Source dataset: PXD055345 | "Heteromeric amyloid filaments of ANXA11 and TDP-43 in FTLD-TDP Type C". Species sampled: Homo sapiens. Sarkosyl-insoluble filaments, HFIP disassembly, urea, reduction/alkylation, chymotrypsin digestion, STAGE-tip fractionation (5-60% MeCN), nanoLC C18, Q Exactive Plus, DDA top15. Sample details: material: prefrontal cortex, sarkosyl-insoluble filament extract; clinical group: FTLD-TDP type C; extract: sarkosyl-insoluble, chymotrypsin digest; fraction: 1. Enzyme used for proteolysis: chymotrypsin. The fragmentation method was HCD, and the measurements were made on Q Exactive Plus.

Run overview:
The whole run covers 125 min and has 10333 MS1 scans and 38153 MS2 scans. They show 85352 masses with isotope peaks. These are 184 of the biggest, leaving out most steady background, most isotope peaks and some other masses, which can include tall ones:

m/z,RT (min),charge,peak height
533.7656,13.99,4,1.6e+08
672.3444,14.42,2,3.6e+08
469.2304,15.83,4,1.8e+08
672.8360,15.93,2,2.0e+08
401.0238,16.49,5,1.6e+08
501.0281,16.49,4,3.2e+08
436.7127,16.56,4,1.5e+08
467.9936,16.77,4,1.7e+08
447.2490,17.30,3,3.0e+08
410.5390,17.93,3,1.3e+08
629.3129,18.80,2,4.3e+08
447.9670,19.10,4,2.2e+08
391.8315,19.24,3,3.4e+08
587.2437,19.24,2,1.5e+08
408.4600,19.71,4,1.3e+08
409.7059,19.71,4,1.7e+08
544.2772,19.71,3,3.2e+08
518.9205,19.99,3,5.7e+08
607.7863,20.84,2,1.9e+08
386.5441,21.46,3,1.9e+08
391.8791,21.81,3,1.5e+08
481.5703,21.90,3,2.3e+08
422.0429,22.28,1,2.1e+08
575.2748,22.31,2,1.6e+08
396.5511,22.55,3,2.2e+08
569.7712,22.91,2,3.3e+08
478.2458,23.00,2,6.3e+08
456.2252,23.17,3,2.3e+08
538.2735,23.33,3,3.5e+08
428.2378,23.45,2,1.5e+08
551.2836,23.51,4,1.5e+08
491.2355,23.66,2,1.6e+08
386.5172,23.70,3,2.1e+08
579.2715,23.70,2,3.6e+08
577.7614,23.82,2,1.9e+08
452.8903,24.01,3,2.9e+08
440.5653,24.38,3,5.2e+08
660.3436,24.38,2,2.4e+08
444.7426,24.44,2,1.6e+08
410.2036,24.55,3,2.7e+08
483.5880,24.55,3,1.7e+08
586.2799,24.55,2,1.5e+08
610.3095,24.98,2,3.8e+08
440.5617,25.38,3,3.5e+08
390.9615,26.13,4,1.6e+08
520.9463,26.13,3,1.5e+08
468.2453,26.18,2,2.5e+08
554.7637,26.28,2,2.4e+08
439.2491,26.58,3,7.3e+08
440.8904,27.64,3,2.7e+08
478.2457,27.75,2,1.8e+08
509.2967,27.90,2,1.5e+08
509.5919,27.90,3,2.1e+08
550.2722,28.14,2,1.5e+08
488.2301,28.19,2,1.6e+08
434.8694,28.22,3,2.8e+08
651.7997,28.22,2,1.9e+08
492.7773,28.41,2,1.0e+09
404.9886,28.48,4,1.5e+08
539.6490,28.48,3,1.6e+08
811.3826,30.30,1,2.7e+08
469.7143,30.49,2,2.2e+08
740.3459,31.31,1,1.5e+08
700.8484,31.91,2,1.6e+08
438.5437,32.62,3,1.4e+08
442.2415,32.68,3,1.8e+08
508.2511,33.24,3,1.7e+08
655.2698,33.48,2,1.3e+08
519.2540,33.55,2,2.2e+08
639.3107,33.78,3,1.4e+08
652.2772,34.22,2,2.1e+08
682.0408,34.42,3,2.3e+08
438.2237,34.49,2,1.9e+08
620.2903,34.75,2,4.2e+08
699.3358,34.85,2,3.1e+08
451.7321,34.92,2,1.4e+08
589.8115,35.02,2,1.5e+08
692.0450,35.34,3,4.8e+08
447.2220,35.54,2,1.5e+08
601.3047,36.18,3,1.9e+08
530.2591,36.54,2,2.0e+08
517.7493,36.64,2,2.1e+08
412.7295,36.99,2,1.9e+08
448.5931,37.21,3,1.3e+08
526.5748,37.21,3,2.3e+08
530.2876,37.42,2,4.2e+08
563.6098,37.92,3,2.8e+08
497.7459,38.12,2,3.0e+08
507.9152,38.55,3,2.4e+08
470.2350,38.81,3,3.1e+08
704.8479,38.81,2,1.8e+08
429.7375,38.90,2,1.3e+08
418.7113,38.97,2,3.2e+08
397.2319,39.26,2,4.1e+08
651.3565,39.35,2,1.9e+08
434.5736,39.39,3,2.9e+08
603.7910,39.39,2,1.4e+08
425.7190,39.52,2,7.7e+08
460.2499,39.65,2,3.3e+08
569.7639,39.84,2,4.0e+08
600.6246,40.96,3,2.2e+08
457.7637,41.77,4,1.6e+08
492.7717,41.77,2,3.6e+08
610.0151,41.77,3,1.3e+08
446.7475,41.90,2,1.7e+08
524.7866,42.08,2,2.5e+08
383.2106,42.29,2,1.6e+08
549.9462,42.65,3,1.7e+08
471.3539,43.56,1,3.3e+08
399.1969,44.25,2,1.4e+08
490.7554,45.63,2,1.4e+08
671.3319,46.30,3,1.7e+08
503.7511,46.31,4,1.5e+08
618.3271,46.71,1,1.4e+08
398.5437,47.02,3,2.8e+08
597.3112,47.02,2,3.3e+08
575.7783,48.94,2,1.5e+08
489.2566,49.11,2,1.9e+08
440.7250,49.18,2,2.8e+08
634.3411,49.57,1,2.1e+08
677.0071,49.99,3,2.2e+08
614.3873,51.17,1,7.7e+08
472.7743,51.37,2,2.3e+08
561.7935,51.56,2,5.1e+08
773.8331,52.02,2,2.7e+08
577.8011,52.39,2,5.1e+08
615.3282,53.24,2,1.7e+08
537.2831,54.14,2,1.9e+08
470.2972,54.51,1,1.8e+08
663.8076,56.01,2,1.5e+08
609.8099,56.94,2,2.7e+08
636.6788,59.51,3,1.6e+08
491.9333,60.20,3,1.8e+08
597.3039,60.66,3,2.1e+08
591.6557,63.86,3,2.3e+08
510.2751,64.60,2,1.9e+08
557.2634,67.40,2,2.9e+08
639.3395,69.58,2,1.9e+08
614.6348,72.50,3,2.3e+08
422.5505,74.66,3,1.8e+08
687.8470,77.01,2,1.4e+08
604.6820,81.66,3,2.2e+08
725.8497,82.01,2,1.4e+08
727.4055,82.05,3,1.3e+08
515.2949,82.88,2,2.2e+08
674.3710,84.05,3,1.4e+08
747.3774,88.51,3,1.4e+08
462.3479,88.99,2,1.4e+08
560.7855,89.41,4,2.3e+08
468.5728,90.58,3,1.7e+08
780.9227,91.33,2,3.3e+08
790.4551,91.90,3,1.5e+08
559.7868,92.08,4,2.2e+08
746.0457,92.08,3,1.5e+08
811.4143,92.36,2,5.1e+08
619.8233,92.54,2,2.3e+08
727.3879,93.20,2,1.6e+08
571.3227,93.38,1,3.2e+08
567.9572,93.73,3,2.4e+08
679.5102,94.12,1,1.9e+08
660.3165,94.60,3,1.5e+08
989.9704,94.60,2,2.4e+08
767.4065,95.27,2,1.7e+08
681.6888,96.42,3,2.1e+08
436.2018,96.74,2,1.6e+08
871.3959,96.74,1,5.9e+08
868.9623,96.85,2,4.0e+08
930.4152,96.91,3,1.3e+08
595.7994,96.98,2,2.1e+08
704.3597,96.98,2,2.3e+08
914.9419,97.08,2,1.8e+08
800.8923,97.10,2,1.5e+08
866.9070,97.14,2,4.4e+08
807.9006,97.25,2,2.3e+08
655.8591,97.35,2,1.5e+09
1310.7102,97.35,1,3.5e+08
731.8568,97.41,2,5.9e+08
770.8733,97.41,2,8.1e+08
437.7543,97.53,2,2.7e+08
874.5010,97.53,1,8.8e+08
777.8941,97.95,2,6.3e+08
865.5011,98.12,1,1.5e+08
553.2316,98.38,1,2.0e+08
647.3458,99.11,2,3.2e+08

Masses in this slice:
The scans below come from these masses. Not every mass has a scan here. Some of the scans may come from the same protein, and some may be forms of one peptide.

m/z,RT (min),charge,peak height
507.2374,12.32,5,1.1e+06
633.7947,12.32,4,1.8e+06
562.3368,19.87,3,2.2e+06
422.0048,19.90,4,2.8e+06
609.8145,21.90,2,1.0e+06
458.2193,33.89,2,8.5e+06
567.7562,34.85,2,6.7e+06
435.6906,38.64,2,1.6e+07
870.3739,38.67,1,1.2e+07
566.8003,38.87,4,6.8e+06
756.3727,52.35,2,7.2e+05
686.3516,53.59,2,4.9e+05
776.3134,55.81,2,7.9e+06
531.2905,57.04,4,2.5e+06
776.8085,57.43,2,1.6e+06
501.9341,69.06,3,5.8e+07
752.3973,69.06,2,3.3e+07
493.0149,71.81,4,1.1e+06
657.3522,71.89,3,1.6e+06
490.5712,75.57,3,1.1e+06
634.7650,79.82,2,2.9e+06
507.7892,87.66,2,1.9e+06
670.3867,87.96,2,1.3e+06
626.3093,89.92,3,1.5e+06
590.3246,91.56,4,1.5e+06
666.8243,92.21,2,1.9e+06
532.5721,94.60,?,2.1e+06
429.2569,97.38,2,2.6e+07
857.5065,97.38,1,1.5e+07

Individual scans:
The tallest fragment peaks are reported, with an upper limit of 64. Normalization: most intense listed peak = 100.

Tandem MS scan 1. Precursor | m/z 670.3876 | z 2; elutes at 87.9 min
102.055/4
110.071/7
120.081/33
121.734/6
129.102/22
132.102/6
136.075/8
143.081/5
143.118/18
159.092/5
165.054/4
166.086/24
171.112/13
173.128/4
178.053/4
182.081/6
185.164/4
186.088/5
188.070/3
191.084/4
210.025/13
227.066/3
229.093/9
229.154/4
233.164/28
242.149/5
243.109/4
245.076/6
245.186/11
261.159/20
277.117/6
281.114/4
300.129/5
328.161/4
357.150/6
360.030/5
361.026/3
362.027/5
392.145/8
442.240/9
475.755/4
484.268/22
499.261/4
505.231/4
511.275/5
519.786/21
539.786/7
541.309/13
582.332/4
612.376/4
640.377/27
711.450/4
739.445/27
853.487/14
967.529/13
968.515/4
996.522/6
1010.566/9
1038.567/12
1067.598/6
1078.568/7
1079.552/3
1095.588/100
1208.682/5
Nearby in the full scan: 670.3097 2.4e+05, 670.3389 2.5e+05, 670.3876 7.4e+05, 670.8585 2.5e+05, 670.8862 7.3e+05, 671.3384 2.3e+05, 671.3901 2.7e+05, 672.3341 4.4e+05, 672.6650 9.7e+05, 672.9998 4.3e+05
Match: GRIDVVVNNAGIL, 0.99
Explained peaks: 132.10 = y1; 143.12 = int. GI-CO; 171.11 = int. GI; 186.09 = int. NA; 229.09 = int. NN; 242.15 = int. AGI; 243.11 = int. NAG; 245.19 = y2; 300.13 = int. NNA; 328.16 = int. VNN; 357.15 = int. NNAG; 442.24 = b4; 475.76 = b9-NH3++; 484.27 = b9++; 511.28 = b10-NH3++; 519.79 = b10++; 539.79 = b11-NH3++; 541.31 = b5; 640.38 = b6; 711.45 = a7; 739.45 = b7; 853.49 = b8; 967.53 = b9; 1010.57 = a10; 1038.57 = b10; 1067.60 = a11; 1078.57 = b11-NH3; 1095.59 = b11; 1208.68 = b12

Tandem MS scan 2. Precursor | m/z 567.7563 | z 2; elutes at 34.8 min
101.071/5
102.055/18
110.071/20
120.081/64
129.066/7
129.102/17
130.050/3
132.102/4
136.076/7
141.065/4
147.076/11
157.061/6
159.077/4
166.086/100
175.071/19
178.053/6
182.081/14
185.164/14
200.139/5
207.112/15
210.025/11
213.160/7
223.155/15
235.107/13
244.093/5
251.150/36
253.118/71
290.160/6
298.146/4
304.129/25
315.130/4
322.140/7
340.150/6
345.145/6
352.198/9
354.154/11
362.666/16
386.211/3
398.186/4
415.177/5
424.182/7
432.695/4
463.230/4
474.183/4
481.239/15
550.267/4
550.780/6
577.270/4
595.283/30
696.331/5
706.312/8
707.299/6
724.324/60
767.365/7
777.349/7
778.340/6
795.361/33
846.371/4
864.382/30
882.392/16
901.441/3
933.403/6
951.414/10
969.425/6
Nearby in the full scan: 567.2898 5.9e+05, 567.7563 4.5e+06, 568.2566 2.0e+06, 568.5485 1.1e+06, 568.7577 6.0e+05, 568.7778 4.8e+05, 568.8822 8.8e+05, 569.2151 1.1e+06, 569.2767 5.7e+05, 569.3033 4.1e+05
Match: HLTENEASSF, 0.99
Explained peaks: 102.06 = immonium E; 110.07 = immonium H; 120.08 = immonium F; 141.07 = int. AS-H2O; 147.08 = int. SS-CO; 157.06 = int. SS-H2O; 159.08 = int. AS; 166.09 = y1; 175.07 = int. SS; 223.16 = a2; 235.11 = y2-H2O; 244.09 = int. EN; 251.15 = b2; 253.12 = y2; 298.15 = b5++; 315.13 = int. NEA; 322.14 = y3-H2O; 340.15 = y3; 352.20 = b3; 354.15 = b6-NH3++; 362.67 = b6++; 398.19 = b7++; 432.70 = b8-H2O++; 463.23 = b4-H2O; 474.18 = int. TENE; 481.24 = b4; 577.27 = b5-H2O; 595.28 = b5; 696.33 = a6; 706.31 = b6-H2O; 707.30 = b6-NH3; 724.32 = b6; 767.37 = a7; 777.35 = b7-H2O; 778.34 = b7-NH3; 795.36 = b7; 864.38 = b8-H2O; 882.39 = b8; 951.41 = b9-H2O; 969.43 = b9

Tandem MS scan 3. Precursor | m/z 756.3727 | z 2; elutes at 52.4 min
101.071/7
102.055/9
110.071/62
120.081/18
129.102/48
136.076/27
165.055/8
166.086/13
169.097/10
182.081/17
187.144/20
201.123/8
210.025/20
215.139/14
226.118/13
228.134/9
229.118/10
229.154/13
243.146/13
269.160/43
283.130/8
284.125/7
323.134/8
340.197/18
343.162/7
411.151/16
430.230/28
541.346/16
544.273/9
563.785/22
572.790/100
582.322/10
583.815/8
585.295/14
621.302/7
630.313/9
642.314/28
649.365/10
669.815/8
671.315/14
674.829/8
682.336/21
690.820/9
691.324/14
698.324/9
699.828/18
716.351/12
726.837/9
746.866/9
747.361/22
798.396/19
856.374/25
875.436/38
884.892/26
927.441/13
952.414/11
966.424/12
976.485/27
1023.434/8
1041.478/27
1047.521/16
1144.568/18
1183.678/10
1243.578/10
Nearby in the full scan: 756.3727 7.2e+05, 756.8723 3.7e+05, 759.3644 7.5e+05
Match: IDNKNESELEAHL, 0.99
Explained peaks: 102.06 = immonium E; 110.07 = immonium H; 201.12 = a2; 229.12 = b2; 269.16 = y2; 340.20 = y3; 343.16 = b3; 582.32 = y5; 585.30 = b5; 642.31 = y11++; 690.82 = b12++; 691.32 = b12++ isotope; 699.83 = y12++; 747.36 = precursor-H2O++; 798.40 = y7; 927.44 = y8; 1041.48 = y9; 1243.58 = b11

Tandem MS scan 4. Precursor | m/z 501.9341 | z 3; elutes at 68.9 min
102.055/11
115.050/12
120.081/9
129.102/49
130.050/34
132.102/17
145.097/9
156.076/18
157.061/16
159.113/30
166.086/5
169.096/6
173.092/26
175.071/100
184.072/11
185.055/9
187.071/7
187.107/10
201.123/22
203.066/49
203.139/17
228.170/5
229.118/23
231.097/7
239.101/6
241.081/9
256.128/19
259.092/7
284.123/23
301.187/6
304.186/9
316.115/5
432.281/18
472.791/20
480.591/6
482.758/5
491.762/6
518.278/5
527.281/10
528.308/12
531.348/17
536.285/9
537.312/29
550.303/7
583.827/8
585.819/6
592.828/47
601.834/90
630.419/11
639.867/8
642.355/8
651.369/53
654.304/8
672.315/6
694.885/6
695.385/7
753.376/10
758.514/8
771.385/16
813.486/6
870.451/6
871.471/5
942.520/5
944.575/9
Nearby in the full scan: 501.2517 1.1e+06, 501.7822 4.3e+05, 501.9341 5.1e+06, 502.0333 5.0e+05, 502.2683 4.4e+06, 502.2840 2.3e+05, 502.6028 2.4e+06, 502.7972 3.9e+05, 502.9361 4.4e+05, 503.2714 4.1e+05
Match: DSVEEGEKVVKTAL, 0.99
Explained peaks: 102.06 = immonium E; 132.10 = y1; 145.10 = int. TA-CO; 159.11 = int. SV-CO; 169.10 = int. SV-H2O; 173.09 = int. TA; 175.07 = a2; 185.06 = b2-H2O; 187.07 = int. EG; 187.11 = int. SV; 201.12 = int. VE-CO; 203.07 = b2; 203.14 = y2; 228.17 = int. KV; 229.12 = int. VE; 231.10 = int. EE-CO; 241.08 = int. EE-H2O; 259.09 = int. EE; 284.12 = b3-H2O; 301.19 = int. KTA; 304.19 = y3; 316.12 = int. EEG; 432.28 = y4; 472.79 = y9++; 528.31 = y10-H2O++; 531.35 = y5; 537.31 = y10++; 592.83 = y11-H2O++; 601.83 = y11++; 630.42 = y6; 651.37 = y12++; 694.89 = y13++; 695.39 = y13++ isotope; 758.51 = y7; 944.58 = y9

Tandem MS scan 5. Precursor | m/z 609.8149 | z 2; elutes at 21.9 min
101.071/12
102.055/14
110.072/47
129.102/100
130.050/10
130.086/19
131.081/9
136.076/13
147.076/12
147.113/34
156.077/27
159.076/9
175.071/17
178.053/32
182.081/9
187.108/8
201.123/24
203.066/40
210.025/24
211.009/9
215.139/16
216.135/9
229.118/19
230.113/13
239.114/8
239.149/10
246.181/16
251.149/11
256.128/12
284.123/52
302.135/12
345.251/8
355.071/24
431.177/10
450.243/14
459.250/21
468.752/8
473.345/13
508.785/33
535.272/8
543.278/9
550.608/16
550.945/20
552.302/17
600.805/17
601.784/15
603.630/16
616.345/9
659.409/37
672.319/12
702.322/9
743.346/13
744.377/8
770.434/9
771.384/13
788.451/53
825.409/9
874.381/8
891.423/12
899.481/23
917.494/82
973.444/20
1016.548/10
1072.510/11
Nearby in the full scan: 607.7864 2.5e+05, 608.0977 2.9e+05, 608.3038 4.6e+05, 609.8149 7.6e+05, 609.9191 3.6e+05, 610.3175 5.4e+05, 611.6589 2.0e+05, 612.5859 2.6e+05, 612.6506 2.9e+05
Relative to scan 4, the neutral mass is about 285.17 Da lighter. Recurring here: that scan's b2. Moved by the same mass: that scan's y4 to 147.11 (y1 here), y5 to 246.18 (y2 here), y6 to 345.25 (y3 here), y7 to 473.35 (y4 here), y9 to 659.41 (y6 here).
Match: DSVEEGEKVVK, 0.99
Explained peaks: 102.06 = immonium E; 129.10 = y1-H2O; 130.09 = y1-NH3; 147.11 = y1; 175.07 = a2; 187.11 = int. SV; 201.12 = int. VE-CO; 203.07 = b2; 229.12 = int. VE; 246.18 = y2; 284.12 = b3-H2O; 302.14 = b3; 345.25 = y3; 431.18 = b4; 450.24 = y8-H2O++; 459.25 = y8++; 473.35 = y4; 508.79 = y9++; 552.30 = y10++; 600.81 = precursor-H2O++; 659.41 = y6; 770.43 = y7-H2O; 788.45 = y7; 874.38 = b8; 899.48 = y8-H2O; 917.49 = y8; 973.44 = b9; 1072.51 = b10

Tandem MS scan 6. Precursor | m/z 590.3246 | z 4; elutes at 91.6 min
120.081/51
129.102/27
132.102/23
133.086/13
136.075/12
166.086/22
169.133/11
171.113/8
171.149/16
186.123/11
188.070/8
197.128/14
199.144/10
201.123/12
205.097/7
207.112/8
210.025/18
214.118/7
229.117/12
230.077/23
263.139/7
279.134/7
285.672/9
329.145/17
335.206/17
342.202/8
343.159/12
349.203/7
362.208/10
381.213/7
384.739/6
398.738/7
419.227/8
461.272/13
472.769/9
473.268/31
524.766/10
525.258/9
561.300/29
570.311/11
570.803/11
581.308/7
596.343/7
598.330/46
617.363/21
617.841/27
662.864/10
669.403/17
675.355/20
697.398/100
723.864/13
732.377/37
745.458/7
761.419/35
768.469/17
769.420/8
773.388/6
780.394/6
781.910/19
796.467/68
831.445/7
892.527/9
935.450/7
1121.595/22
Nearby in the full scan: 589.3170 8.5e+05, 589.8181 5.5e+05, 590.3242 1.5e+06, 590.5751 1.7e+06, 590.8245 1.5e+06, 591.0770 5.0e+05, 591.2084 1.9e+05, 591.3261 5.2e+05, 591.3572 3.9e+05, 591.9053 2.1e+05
Match: AERGALVVVNDLGGDFKGVGKGSL, 0.99
Explained peaks: 120.08 = immonium F; 132.10 = y1; 171.11 = int. LG; 171.15 = int. VV-CO; 186.12 = int. KG; 199.14 = int. VV; 201.12 = y2-H2O; 214.12 = int. VN; 229.12 = int. DL; 230.08 = int. ND; 329.15 = int. VND; 343.16 = int. NDL; 349.20 = b7++; 398.74 = b8++; 461.27 = y5; 561.30 = y12++; 581.31 = b17+++; 598.33 = b6; 617.36 = y7; 617.84 = y13++; 669.40 = a7; 675.36 = y14++; 697.40 = b7; 723.86 = y15-NH3++; 732.38 = y15++; 745.46 = y8; 768.47 = a8; 781.91 = y16++; 796.47 = b8; 831.45 = y17++; 892.53 = y9; 1121.60 = y12

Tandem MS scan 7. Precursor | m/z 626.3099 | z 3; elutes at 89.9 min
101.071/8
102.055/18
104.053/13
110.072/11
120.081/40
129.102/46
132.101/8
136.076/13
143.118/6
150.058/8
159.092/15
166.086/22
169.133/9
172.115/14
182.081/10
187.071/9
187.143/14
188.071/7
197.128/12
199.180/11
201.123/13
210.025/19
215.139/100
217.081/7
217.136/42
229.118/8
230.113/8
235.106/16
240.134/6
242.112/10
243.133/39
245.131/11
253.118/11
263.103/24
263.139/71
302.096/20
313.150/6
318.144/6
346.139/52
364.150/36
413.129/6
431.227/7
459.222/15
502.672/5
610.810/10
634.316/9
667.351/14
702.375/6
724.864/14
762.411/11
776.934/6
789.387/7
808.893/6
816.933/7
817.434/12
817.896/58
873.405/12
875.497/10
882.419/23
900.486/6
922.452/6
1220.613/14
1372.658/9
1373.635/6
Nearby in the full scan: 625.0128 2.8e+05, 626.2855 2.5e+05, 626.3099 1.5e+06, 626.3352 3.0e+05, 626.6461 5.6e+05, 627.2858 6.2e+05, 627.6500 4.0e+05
Match: LEGEDLSEELKKENPF, 0.99
Explained peaks: 102.06 = immonium E; 120.08 = immonium F; 166.09 = y1; 187.07 = int. EG; 201.12 = int. LS; 215.14 = a2; 217.08 = int. SE; 229.12 = int. DL; 243.13 = b2; 263.14 = y2; 302.10 = int. GED; 610.81 = y10++; 634.32 = y5; 667.35 = y11++; 724.86 = y12++; 762.41 = y6; 789.39 = y13++; 808.89 = y14-H2O++; 817.90 = y14++; 873.41 = y15-H2O++; 875.50 = y7; 882.42 = y15++; 1220.61 = y10

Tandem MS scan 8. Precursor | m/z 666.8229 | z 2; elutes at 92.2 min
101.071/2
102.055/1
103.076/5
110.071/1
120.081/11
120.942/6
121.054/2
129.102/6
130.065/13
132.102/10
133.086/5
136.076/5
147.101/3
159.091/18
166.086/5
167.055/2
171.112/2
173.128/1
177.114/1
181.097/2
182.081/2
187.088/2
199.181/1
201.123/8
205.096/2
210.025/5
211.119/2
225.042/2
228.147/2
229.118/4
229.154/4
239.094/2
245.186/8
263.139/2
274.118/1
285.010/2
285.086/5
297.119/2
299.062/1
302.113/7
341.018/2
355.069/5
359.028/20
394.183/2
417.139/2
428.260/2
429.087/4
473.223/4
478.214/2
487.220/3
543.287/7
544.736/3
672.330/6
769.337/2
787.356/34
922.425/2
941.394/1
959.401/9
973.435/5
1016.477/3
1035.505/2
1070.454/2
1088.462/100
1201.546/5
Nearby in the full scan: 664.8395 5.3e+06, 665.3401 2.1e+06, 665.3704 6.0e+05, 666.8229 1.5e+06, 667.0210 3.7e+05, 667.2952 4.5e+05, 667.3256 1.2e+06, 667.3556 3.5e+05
Match: ARISDEDWDII, 0.99
Explained peaks: 102.06 = immonium E; 132.10 = y1; 159.09 = immonium W; 173.13 = int. IS-CO; 201.12 = int. IS; 211.12 = b2-NH3; 228.15 = b2; 229.12 = int. DI; 245.19 = y2; 263.14 = b5-H2O++; 274.12 = int. DW-CO; 302.11 = int. DW; 394.18 = b7++; 417.14 = int. DWD; 428.26 = b4; 478.21 = b8-H2O++; 487.22 = b8++; 543.29 = b5; 544.74 = b9++; 672.33 = b6; 787.36 = b7; 973.44 = b8; 1070.45 = b9-H2O; 1088.46 = b9; 1201.55 = b10

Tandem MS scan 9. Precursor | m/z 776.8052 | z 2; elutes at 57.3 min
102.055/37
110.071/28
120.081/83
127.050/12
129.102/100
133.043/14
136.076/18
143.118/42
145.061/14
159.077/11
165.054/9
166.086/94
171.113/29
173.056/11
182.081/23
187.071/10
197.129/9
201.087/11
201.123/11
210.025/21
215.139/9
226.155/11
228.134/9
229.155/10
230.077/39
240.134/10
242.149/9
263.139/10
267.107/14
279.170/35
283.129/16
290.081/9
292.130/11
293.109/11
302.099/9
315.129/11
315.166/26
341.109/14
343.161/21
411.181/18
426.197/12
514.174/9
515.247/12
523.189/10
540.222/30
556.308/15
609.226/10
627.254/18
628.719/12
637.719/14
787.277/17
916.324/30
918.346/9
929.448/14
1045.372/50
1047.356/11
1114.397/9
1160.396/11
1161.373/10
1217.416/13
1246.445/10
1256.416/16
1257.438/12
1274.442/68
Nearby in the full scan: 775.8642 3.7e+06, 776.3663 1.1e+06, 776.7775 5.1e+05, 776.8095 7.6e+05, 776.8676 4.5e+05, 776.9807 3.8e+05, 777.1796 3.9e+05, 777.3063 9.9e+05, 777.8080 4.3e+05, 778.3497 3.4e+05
Match: LC(+57.02)HESC(+57.02)EEN(+0.98)GGLF, 0.99
Explained peaks: 102.06 = immonium E; 110.07 = immonium H; 120.08 = immonium F; 133.04 = immonium C(cam); 143.12 = int. GL-CO; 145.06 = int. N(+0.98)G-CO; 166.09 = y1; 171.11 = int. GL; 173.06 = int. N(+0.98)G; 228.13 = int. GGL; 230.08 = int. N(+0.98)GG; 267.11 = int. HE; 279.17 = y2; 290.08 = int. C(+57.02)E; 302.10 = int. EN(+0.98)G; 343.16 = int. N(+0.98)GGL; 411.18 = b3; 514.17 = int. C(+57.02)HES; 523.19 = b8++; 540.22 = b4; 627.25 = b5; 628.72 = b11-H2O++; 637.72 = b11++; 787.28 = b6; 916.32 = b7; 1045.37 = b8; 1160.40 = b9; 1217.42 = b10; 1246.45 = a11; 1256.42 = b11-H2O; 1274.44 = b11

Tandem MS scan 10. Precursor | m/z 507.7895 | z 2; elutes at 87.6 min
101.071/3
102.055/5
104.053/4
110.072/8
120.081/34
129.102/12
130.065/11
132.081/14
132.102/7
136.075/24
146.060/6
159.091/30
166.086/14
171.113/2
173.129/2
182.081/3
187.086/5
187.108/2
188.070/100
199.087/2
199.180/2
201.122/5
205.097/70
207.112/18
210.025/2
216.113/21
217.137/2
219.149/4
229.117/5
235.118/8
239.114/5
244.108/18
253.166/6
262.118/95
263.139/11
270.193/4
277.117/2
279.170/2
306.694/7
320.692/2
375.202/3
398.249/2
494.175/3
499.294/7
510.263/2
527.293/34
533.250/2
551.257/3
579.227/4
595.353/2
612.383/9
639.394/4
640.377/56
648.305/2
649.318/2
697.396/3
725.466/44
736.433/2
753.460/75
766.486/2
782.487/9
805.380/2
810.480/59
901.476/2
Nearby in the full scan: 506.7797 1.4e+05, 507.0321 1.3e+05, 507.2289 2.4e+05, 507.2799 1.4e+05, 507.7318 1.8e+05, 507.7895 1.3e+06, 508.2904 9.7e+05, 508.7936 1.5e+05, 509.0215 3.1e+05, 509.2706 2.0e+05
Match: LRQELLGW, 0.99
Explained peaks: 101.07 = immonium Q; 102.06 = immonium E; 159.09 = immonium W; 171.11 = int. LG; 187.09 = y1-H2O; 205.10 = y1; 244.11 = y2-H2O; 253.17 = b2-NH3; 262.12 = y2; 270.19 = b2; 320.69 = b5++; 375.20 = y3; 398.25 = b3; 499.29 = a4; 510.26 = b4-NH3; 527.29 = b4; 612.38 = a5; 640.38 = b5; 725.47 = a6; 736.43 = b6-NH3; 753.46 = b6; 782.49 = a7; 810.48 = b7

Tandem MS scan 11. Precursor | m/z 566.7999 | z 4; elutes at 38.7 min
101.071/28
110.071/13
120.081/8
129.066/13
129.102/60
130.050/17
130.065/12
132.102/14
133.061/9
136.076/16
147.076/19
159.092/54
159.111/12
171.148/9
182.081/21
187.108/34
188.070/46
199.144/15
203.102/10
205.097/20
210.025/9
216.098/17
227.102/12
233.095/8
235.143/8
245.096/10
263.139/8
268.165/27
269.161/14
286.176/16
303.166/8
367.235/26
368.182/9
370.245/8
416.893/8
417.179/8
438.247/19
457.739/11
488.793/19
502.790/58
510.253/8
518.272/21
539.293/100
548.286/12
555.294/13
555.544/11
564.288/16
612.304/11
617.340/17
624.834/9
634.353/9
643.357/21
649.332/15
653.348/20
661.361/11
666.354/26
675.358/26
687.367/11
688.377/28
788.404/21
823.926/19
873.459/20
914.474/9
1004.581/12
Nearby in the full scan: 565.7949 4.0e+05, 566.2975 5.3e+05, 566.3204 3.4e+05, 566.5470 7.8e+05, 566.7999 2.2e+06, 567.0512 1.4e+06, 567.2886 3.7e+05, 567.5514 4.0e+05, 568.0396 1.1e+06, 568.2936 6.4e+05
Match: GAIVRQKNHPM(+15.99)TPEAVKANW via the M+1 peak, 0.90
Explained peaks: 101.07 = a2; 110.07 = immonium H; 129.07 = b2; 159.09 = immonium W; 205.10 = y1; 370.25 = int. AVKA; 416.89 = b11+++; 457.74 = y8++; 502.79 = b9++; 518.27 = y4; 617.34 = y5; 624.83 = b11++; 666.35 = b12-H2O++; 675.36 = b12++; 688.38 = y6; 788.40 = b14++; 823.93 = b15++; 873.46 = b16++; 914.47 = y8; 1004.58 = b9

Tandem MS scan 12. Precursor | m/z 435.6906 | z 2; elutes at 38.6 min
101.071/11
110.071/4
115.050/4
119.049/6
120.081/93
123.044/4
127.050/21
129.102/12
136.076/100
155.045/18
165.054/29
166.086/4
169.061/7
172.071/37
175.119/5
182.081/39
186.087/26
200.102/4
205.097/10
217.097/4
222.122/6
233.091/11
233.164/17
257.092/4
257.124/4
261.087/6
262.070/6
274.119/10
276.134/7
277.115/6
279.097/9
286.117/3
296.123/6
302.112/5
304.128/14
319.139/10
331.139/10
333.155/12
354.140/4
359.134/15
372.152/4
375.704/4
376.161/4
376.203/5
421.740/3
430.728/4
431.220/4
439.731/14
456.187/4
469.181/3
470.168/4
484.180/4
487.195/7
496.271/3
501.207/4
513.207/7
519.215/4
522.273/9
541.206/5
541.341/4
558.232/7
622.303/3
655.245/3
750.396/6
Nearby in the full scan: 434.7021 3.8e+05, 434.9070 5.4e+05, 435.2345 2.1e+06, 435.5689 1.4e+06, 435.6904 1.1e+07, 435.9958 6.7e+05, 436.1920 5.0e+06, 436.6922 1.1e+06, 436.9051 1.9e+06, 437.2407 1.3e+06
Match: GNFGQANY, 0.99
Explained peaks: 101.07 = immonium Q; 120.08 = immonium F; 136.08 = immonium Y; 155.05 = b2-NH3; 172.07 = b2; 182.08 = y1; 186.09 = int. GQ; 200.10 = int. QA; 205.10 = int. FG; 257.12 = int. GQA; 279.10 = y2-NH3; 296.12 = y2; 302.11 = b3-NH3; 319.14 = b3; 333.16 = int. FGQ; 359.13 = b4-NH3; 376.16 = b4; 487.20 = b5-NH3; 558.23 = b6-NH3

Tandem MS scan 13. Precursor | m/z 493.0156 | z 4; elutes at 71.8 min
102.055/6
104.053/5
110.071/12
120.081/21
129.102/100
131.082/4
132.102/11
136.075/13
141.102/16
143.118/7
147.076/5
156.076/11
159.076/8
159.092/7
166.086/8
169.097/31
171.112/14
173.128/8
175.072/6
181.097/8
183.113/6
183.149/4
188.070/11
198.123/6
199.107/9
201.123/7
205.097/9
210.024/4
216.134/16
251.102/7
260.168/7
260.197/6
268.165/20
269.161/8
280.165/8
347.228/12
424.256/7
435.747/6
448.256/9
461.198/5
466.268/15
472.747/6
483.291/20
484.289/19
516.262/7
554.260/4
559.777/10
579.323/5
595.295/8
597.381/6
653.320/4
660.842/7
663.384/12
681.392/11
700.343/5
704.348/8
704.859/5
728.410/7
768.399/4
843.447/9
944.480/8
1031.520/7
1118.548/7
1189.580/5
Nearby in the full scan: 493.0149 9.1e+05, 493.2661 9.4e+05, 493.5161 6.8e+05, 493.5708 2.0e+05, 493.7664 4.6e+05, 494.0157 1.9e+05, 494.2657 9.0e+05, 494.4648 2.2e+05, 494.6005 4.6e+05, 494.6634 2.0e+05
Match: SKPAVPTVASSTDMLHSKL, 0.99
Explained peaks: 104.05 = immonium M; 110.07 = immonium H; 132.10 = y1; 198.12 = b2-H2O; 199.11 = b2-NH3; 216.13 = b2; 260.20 = y2; 268.17 = int. PAV; 347.23 = y3; 466.27 = b5-NH3; 472.75 = y8++; 483.29 = b5; 484.29 = y4; 516.26 = y9++; 559.78 = y10++; 595.30 = y11++; 663.38 = b7-H2O; 681.39 = b7; 728.41 = y6; 944.48 = y8; 1031.52 = y9; 1118.55 = y10; 1189.58 = y11

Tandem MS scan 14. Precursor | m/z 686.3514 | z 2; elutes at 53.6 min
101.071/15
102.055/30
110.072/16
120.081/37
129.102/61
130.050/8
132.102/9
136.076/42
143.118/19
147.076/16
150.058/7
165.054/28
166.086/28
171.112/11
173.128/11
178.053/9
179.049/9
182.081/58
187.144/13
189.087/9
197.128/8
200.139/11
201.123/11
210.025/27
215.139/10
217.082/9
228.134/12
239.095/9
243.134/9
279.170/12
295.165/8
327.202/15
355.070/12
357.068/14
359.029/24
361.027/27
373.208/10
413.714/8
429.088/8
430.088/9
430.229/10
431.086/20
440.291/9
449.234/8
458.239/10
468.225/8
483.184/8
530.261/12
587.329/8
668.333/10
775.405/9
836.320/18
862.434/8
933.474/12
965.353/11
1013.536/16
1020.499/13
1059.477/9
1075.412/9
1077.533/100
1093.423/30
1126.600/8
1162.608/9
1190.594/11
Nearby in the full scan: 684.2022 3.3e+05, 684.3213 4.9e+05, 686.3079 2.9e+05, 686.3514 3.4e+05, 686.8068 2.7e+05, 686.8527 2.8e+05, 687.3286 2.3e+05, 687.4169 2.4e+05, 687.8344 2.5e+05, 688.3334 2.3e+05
Match: GRIIM(+15.99)TSSASGIY, 0.99
Explained peaks: 136.08 = immonium Y; 182.08 = y1; 295.17 = y2; 440.29 = b4; 458.24 = b9-H2O++; 530.26 = b11-H2O++; 587.33 = b5; 775.41 = b7; 862.43 = b8; 933.47 = b9; 1020.50 = b10; 1077.53 = b11; 1162.61 = a12; 1190.59 = b12

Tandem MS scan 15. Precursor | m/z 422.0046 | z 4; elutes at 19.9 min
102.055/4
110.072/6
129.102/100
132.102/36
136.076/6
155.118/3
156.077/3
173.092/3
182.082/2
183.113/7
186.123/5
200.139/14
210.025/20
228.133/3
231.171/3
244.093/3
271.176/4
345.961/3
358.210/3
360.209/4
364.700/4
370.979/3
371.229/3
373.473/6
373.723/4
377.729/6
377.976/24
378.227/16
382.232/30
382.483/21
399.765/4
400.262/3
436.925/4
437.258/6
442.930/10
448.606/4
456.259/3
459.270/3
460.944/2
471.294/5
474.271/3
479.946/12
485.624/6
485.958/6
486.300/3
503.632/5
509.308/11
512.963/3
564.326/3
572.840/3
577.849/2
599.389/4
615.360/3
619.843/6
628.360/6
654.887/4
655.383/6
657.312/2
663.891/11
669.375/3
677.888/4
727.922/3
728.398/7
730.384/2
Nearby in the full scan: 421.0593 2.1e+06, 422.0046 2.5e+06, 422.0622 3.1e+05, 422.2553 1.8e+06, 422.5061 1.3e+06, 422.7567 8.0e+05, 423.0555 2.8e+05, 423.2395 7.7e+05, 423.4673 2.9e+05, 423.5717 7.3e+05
Match: AKATGKLKPTSKDQVL, 0.90
Explained peaks: 132.10 = y1; 183.11 = b2-NH3; 200.14 = b2; 231.17 = y2; 271.18 = b3; 358.21 = int. KATG; 399.77 = b8++; 442.93 = b13+++; 654.89 = b13-H2O++; 655.38 = b13-NH3++; 663.89 = b13++; 727.92 = b14++

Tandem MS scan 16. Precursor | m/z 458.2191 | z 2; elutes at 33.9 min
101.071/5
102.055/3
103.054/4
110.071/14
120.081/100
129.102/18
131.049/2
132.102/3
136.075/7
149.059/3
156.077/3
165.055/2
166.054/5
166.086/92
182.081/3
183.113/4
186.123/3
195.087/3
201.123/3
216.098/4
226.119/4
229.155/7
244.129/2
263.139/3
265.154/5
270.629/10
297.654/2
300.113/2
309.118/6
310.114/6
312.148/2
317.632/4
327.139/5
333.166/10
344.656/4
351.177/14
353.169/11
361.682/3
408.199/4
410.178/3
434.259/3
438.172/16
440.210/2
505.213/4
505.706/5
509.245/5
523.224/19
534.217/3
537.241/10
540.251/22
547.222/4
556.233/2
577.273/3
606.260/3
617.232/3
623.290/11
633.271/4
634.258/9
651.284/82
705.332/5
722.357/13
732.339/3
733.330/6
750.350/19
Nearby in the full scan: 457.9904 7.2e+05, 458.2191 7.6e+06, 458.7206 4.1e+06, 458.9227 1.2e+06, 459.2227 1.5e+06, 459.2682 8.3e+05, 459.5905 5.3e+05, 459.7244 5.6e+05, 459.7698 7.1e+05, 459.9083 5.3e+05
Match: NVHGDQVF, 0.99
Explained peaks: 101.07 = immonium Q; 110.07 = immonium H; 120.08 = immonium F; 166.09 = y1; 186.12 = a2; 195.09 = int. HG; 265.15 = y2; 310.11 = int. HGD; 317.63 = b6-NH3++; 333.17 = b3-H2O; 351.18 = b3; 408.20 = b4; 438.17 = int. HGDQ; 505.21 = b5-H2O; 523.22 = b5; 623.29 = a6; 633.27 = b6-H2O; 634.26 = b6-NH3; 651.28 = b6; 722.36 = a7; 732.34 = b7-H2O; 733.33 = b7-NH3; 750.35 = b7

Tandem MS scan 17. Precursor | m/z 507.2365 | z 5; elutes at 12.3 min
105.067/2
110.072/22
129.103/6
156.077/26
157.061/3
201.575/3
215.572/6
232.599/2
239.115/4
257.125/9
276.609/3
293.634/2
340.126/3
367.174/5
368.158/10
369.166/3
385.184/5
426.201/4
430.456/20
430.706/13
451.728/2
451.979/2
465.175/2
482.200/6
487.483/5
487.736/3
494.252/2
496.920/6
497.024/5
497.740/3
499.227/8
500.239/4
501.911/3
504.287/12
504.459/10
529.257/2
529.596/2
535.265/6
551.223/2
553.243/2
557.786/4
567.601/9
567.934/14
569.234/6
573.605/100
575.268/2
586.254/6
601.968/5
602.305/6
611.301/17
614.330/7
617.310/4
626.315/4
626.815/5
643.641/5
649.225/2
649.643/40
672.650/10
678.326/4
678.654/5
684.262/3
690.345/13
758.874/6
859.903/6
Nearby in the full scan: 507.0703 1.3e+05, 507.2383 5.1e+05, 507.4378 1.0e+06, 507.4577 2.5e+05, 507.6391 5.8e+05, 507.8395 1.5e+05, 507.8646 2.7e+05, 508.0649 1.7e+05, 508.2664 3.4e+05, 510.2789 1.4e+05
Match: SQLRESREQHQHSDLDSNQTH, 0.99
Explained peaks: 110.07 = immonium H; 156.08 = y1; 239.12 = y2-H2O; 257.13 = y2; 293.63 = y5++; 340.13 = int. HSD; 367.17 = y3-H2O; 368.16 = y3-NH3; 385.18 = y3; 482.20 = y4-NH3; 499.23 = y4; 535.27 = b13+++; 557.79 = b9++; 569.23 = y5-NH3; 573.61 = b14+++; 586.25 = y5; 611.30 = b15+++; 614.33 = b5; 617.31 = b10-H2O++; 626.32 = b10++; 626.82 = b10++ isotope; 649.64 = b16+++; 678.65 = b17+++; 684.26 = y6-NH3; 690.35 = b11++; 758.87 = b12++; 859.90 = b14++

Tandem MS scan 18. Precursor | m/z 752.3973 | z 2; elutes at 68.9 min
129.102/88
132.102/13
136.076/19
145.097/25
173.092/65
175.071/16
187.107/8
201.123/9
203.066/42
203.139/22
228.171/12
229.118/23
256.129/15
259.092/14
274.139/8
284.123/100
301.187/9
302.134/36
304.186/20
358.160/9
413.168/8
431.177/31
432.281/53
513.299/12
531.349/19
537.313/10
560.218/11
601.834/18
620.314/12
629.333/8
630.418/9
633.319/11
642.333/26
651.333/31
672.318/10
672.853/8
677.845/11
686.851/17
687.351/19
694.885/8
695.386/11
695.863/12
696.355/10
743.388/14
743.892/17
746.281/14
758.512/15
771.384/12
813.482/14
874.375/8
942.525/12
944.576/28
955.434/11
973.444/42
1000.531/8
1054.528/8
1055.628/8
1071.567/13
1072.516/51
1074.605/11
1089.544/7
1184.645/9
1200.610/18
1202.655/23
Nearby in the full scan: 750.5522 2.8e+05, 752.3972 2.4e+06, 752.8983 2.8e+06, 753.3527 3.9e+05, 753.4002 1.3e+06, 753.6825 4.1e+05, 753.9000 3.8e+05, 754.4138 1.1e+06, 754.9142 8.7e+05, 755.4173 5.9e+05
Same neutral mass as scan 4, in a different charge state and at about the same time. Shared peaks include scan 4's y4, y5, y6, y7, y9, y10++, y11++ and y13++.
Match: DSVEEGEKVVKTAL, 0.99
Explained peaks: 132.10 = y1; 145.10 = int. TA-CO; 173.09 = int. TA; 175.07 = a2; 187.11 = int. SV; 201.12 = int. VE-CO; 203.07 = b2; 203.14 = y2; 228.17 = int. KV; 229.12 = int. VE; 259.09 = int. EE; 274.14 = a3; 284.12 = b3-H2O; 301.19 = int. KTA; 302.13 = b3; 304.19 = y3; 358.16 = int. VEE; 413.17 = b4-H2O; 431.18 = b4; 432.28 = y4; 531.35 = y5; 537.31 = y10++; 560.22 = b5; 601.83 = y11++; 630.42 = y6; 651.33 = b12++; 677.85 = b13-H2O++; 686.85 = b13++; 687.35 = b13++ isotope; 694.89 = y13++; 695.39 = y13++ isotope; 743.39 = precursor-H2O++; 743.89 = precursor-H2O++ isotope; 746.28 = b7; 758.51 = y7; 874.38 = b8; 944.58 = y9; 955.43 = b9-H2O; 973.44 = b9; 1072.52 = b10; 1184.65 = y11-H2O; 1200.61 = b11; 1202.66 = y11

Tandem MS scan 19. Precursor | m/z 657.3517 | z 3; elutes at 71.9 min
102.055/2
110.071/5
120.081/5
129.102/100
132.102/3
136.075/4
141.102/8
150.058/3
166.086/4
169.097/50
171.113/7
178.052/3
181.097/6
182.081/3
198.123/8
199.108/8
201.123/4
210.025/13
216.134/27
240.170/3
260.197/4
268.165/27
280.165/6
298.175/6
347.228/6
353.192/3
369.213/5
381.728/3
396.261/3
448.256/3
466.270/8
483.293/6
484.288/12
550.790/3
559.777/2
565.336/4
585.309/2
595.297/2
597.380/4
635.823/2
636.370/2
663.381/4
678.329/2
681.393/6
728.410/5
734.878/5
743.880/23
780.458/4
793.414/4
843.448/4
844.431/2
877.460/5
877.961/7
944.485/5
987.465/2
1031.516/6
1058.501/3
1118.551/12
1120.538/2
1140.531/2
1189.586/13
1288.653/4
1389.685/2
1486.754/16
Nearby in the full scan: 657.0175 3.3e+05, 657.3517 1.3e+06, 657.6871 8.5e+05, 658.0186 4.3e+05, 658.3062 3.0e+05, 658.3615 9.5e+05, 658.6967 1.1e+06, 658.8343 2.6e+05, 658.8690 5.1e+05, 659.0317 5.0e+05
Match: SKPAVPTVASSTDMLHSKL via the M+1 peak, 0.99
Explained peaks: 110.07 = immonium H; 132.10 = y1; 141.10 = int. PA-CO; 169.10 = int. PA; 171.11 = int. AV; 198.12 = b2-H2O; 199.11 = b2-NH3; 201.12 = int. TV; 216.13 = b2; 260.20 = y2; 268.17 = int. PAV; 280.17 = int. VPT-H2O; 298.18 = int. VPT; 347.23 = y3; 353.19 = int. HSK; 369.21 = int. AVPT; 381.73 = b8-H2O++; 396.26 = int. KPAV; 466.27 = b5-NH3; 483.29 = b5; 484.29 = y4; 559.78 = y10++; 565.34 = int. PAVPTV; 585.31 = y17+++; 595.30 = y11++; 635.82 = y12-H2O++; 663.38 = b7-H2O; 678.33 = b14-NH3++; 681.39 = b7; 728.41 = y6; 743.88 = y14++; 780.46 = b8; 793.41 = y15++; 877.46 = y17++; 877.96 = y17++ isotope; 944.49 = y8; 1031.52 = y9; 1118.55 = y10; 1189.59 = y11; 1288.65 = y12; 1486.75 = y14

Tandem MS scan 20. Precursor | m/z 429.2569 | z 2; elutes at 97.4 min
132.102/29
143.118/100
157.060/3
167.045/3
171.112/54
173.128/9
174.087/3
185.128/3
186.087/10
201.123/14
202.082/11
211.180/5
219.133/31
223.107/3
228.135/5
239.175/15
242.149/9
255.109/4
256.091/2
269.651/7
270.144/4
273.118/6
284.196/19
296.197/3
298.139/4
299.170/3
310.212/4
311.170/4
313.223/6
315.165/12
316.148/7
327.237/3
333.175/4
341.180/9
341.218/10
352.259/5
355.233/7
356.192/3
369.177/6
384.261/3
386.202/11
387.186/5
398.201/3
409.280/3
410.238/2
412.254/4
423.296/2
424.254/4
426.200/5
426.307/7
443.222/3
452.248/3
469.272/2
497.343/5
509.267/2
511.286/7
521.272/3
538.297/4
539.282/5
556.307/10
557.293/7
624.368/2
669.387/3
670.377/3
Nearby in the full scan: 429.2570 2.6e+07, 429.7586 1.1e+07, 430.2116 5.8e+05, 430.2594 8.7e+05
Match: GLLGLANSL, 0.99
Explained peaks: 132.10 = y1; 143.12 = a2; 171.11 = b2; 174.09 = int. NS-CO; 185.13 = int. LA; 186.09 = int. AN; 201.12 = y2-H2O; 202.08 = int. NS; 219.13 = y2; 242.15 = int. GLA; 255.11 = int. ANS-H2O; 273.12 = int. ANS; 284.20 = b3; 299.17 = int. LAN; 313.22 = a4; 315.17 = y3-H2O; 316.15 = y3-NH3; 333.18 = y3; 341.22 = b4; 355.23 = int. LGLA; 356.19 = int. GLAN; 386.20 = y4-H2O; 387.19 = y4-NH3; 556.31 = y6-H2O; 557.29 = y6-NH3; 669.39 = y7-H2O; 670.38 = y7-NH3

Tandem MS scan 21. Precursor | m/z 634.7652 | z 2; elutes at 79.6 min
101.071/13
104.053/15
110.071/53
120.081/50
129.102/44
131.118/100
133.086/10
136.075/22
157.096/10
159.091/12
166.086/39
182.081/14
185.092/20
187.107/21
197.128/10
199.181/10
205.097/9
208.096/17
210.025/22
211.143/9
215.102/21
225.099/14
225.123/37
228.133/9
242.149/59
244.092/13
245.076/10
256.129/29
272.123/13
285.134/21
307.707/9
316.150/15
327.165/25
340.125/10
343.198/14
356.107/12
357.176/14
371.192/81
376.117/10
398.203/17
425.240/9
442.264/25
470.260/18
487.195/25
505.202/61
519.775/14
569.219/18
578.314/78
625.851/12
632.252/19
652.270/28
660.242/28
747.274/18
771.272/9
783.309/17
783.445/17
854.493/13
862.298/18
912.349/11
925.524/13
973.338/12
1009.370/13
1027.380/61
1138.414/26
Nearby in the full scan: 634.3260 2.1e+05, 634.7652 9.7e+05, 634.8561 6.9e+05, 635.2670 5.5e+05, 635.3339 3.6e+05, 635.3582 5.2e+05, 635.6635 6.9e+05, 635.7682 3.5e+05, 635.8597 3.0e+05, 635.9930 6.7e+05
Match: LQDEMFHSDF, 0.99
Explained peaks: 101.07 = immonium Q; 104.05 = immonium M; 110.07 = immonium H; 120.08 = immonium F; 166.09 = y1; 225.12 = b2-NH3; 242.15 = b2; 340.13 = int. HSD; 357.18 = b3; 376.12 = int. DEM; 487.20 = y4-H2O; 505.20 = y4; 569.22 = y9-H2O++; 652.27 = y5; 783.31 = y6; 912.35 = y7; 1009.37 = y8-H2O; 1027.38 = y8; 1138.41 = y9-NH3

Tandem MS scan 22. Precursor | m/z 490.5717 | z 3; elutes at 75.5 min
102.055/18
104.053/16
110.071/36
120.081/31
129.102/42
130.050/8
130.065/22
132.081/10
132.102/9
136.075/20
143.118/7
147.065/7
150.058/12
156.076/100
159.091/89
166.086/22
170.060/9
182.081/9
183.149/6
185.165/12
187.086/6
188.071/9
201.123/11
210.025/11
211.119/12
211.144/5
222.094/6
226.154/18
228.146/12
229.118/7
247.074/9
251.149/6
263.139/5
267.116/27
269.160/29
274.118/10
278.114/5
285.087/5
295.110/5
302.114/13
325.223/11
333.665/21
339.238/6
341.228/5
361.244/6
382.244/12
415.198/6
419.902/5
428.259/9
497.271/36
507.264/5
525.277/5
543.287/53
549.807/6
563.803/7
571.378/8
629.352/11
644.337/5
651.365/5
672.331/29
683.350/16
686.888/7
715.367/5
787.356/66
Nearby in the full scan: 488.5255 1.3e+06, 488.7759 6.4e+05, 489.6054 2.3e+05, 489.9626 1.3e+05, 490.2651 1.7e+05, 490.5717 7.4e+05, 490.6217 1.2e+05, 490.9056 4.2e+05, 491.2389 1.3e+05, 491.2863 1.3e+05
Compared with scan 8, this peptide measures about 137.06 Da heavier. Recurring here: that scan's b2, b4, b5, b6 and b7. Moved by the same mass: scan 8's y1 to 269.16 (y2 here), y2 to 382.24 (y3 here).
Match: ARISDEDWDIIH, 0.99
Explained peaks: 102.06 = immonium E; 110.07 = immonium H; 156.08 = y1; 159.09 = immonium W; 201.12 = int. IS; 211.12 = b2-NH3; 228.15 = b2; 229.12 = int. DI; 251.15 = y2-H2O; 263.14 = b5-H2O++; 269.16 = y2; 274.12 = int. DW-CO; 302.11 = int. DW; 341.23 = b3; 382.24 = y3; 415.20 = int. WDI; 428.26 = b4; 497.27 = y4; 525.28 = b5-H2O; 543.29 = b5; 644.34 = a6; 672.33 = b6; 683.35 = y5; 787.36 = b7

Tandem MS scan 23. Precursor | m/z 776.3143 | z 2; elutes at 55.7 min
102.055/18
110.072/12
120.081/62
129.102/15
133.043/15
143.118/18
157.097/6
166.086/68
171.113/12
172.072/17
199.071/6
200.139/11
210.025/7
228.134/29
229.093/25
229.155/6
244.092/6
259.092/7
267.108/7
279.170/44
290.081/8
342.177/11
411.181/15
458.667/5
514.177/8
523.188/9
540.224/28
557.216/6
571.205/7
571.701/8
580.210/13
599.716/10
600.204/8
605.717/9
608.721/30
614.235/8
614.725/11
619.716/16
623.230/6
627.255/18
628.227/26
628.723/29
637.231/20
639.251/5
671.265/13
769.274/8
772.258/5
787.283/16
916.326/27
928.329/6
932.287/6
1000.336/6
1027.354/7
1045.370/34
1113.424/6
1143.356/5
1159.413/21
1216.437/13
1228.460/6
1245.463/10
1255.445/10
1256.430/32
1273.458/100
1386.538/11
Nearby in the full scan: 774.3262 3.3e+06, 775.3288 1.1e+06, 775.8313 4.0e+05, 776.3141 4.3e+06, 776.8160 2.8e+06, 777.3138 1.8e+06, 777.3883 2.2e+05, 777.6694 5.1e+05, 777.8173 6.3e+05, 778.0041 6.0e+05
Relative to scan 9, this peptide measures about 0.98 Da lighter. The peaks in common include scan 9's b4, b5, b6, b7, b8, b8++, y1 and y2. Shifted by that mass, divided by the ion's charge: that scan's b9 to 1159.41, b10 to 1216.44, b11 to 1273.46, b11++ to 637.23.
Match: LC(+57.02)HESC(+57.02)EENGGLF, 0.99
Explained peaks: 102.06 = immonium E; 110.07 = immonium H; 120.08 = immonium F; 133.04 = immonium C(cam); 143.12 = int. GL-CO; 166.09 = y1; 171.11 = int. GL; 172.07 = int. NG; 228.13 = int. GGL; 229.09 = int. NGG; 244.09 = int. EN; 259.09 = int. EE; 267.11 = int. HE; 279.17 = y2; 290.08 = int. C(+57.02)E; 342.18 = int. NGGL; 411.18 = b3; 458.67 = b7++; 523.19 = b8++; 540.22 = b4; 571.21 = b9-H2O++; 571.70 = b9-NH3++; 580.21 = b9++; 599.72 = b10-H2O++; 600.20 = b10-NH3++; 608.72 = b10++; 627.26 = b5; 628.23 = b11-H2O++; 628.72 = b11-NH3++; 637.23 = b11++; 769.27 = b6-H2O; 787.28 = b6; 916.33 = b7; 1027.35 = b8-H2O; 1045.37 = b8; 1159.41 = b9; 1216.44 = b10; 1245.46 = a11; 1255.45 = b11-H2O; 1256.43 = b11-NH3; 1273.46 = b11; 1386.54 = b12

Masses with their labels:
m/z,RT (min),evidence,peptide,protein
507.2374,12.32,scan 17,SQLRESREQHQHSDLDSNQTH,CKAP5
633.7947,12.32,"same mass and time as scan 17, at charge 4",SQLRESREQHQHSDLDSNQTH,CKAP5
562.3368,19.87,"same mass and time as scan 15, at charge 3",AKATGKLKPTSKDQVL,CKAP5
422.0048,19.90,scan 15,AKATGKLKPTSKDQVL,CKAP5
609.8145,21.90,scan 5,DSVEEGEKVVK,HSD17B4
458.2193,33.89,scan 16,NVHGDQVF,CKAP5
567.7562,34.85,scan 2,HLTENEASSF,CKAP5
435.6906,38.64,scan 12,GNFGQANY,HSD17B4
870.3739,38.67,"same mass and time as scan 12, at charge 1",GNFGQANY,HSD17B4
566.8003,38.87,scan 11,GAIVRQKNHPM(+15.99)TPEAVKANW via the M+1 peak,HSD17B4
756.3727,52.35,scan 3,IDNKNESELEAHL,CKAP5
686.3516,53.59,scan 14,GRIIM(+15.99)TSSASGIY,HSD17B4
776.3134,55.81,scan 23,LC(+57.02)HESC(+57.02)EENGGLF,HSD17B4
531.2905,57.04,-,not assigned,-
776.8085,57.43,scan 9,LC(+57.02)HESC(+57.02)EEN(+0.98)GGLF,HSD17B4
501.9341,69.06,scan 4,DSVEEGEKVVKTAL,HSD17B4
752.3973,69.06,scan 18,DSVEEGEKVVKTAL,HSD17B4
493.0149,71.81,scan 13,SKPAVPTVASSTDMLHSKL,CKAP5
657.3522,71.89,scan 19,SKPAVPTVASSTDMLHSKL via the M+1 peak,CKAP5
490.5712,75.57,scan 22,ARISDEDWDIIH,HSD17B4
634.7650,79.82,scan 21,LQDEMFHSDF,CKAP5
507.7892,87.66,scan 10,LRQELLGW,CKAP5
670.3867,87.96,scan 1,GRIDVVVNNAGIL,HSD17B4
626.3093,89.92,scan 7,LEGEDLSEELKKENPF,CKAP5
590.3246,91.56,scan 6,AERGALVVVNDLGGDFKGVGKGSL,HSD17B4
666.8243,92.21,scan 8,ARISDEDWDII,HSD17B4
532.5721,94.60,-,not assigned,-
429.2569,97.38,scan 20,GLLGLANSL,HSD17B4
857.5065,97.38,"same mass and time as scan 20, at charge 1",GLLGLANSL,HSD17B4

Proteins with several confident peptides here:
- Scans 1, 4, 5, 6, 8, 9, 11, 12, 14, 18, 20, 22 and 23: 11 peptides of Peroxisomal multifunctional enzyme type 2 (HSD17B4, P51659). These scans cover residues 30-53, 74-87, 91-103, 109-120, 144-164, 170-178, 225-237 and 254-273 of its 736 residues.
- Scans 2, 3, 7, 10, 13, 15, 16, 17, 19 and 21: 9 peptides of Cytoskeleton-associated protein 5 (CKAP5, Q14008). These scans cover residues 978-1001, 1055-1070, 1208-1217, 1281-1290, 1395-1402, 1782-1794 and 1964-2003 of its 2032 residues.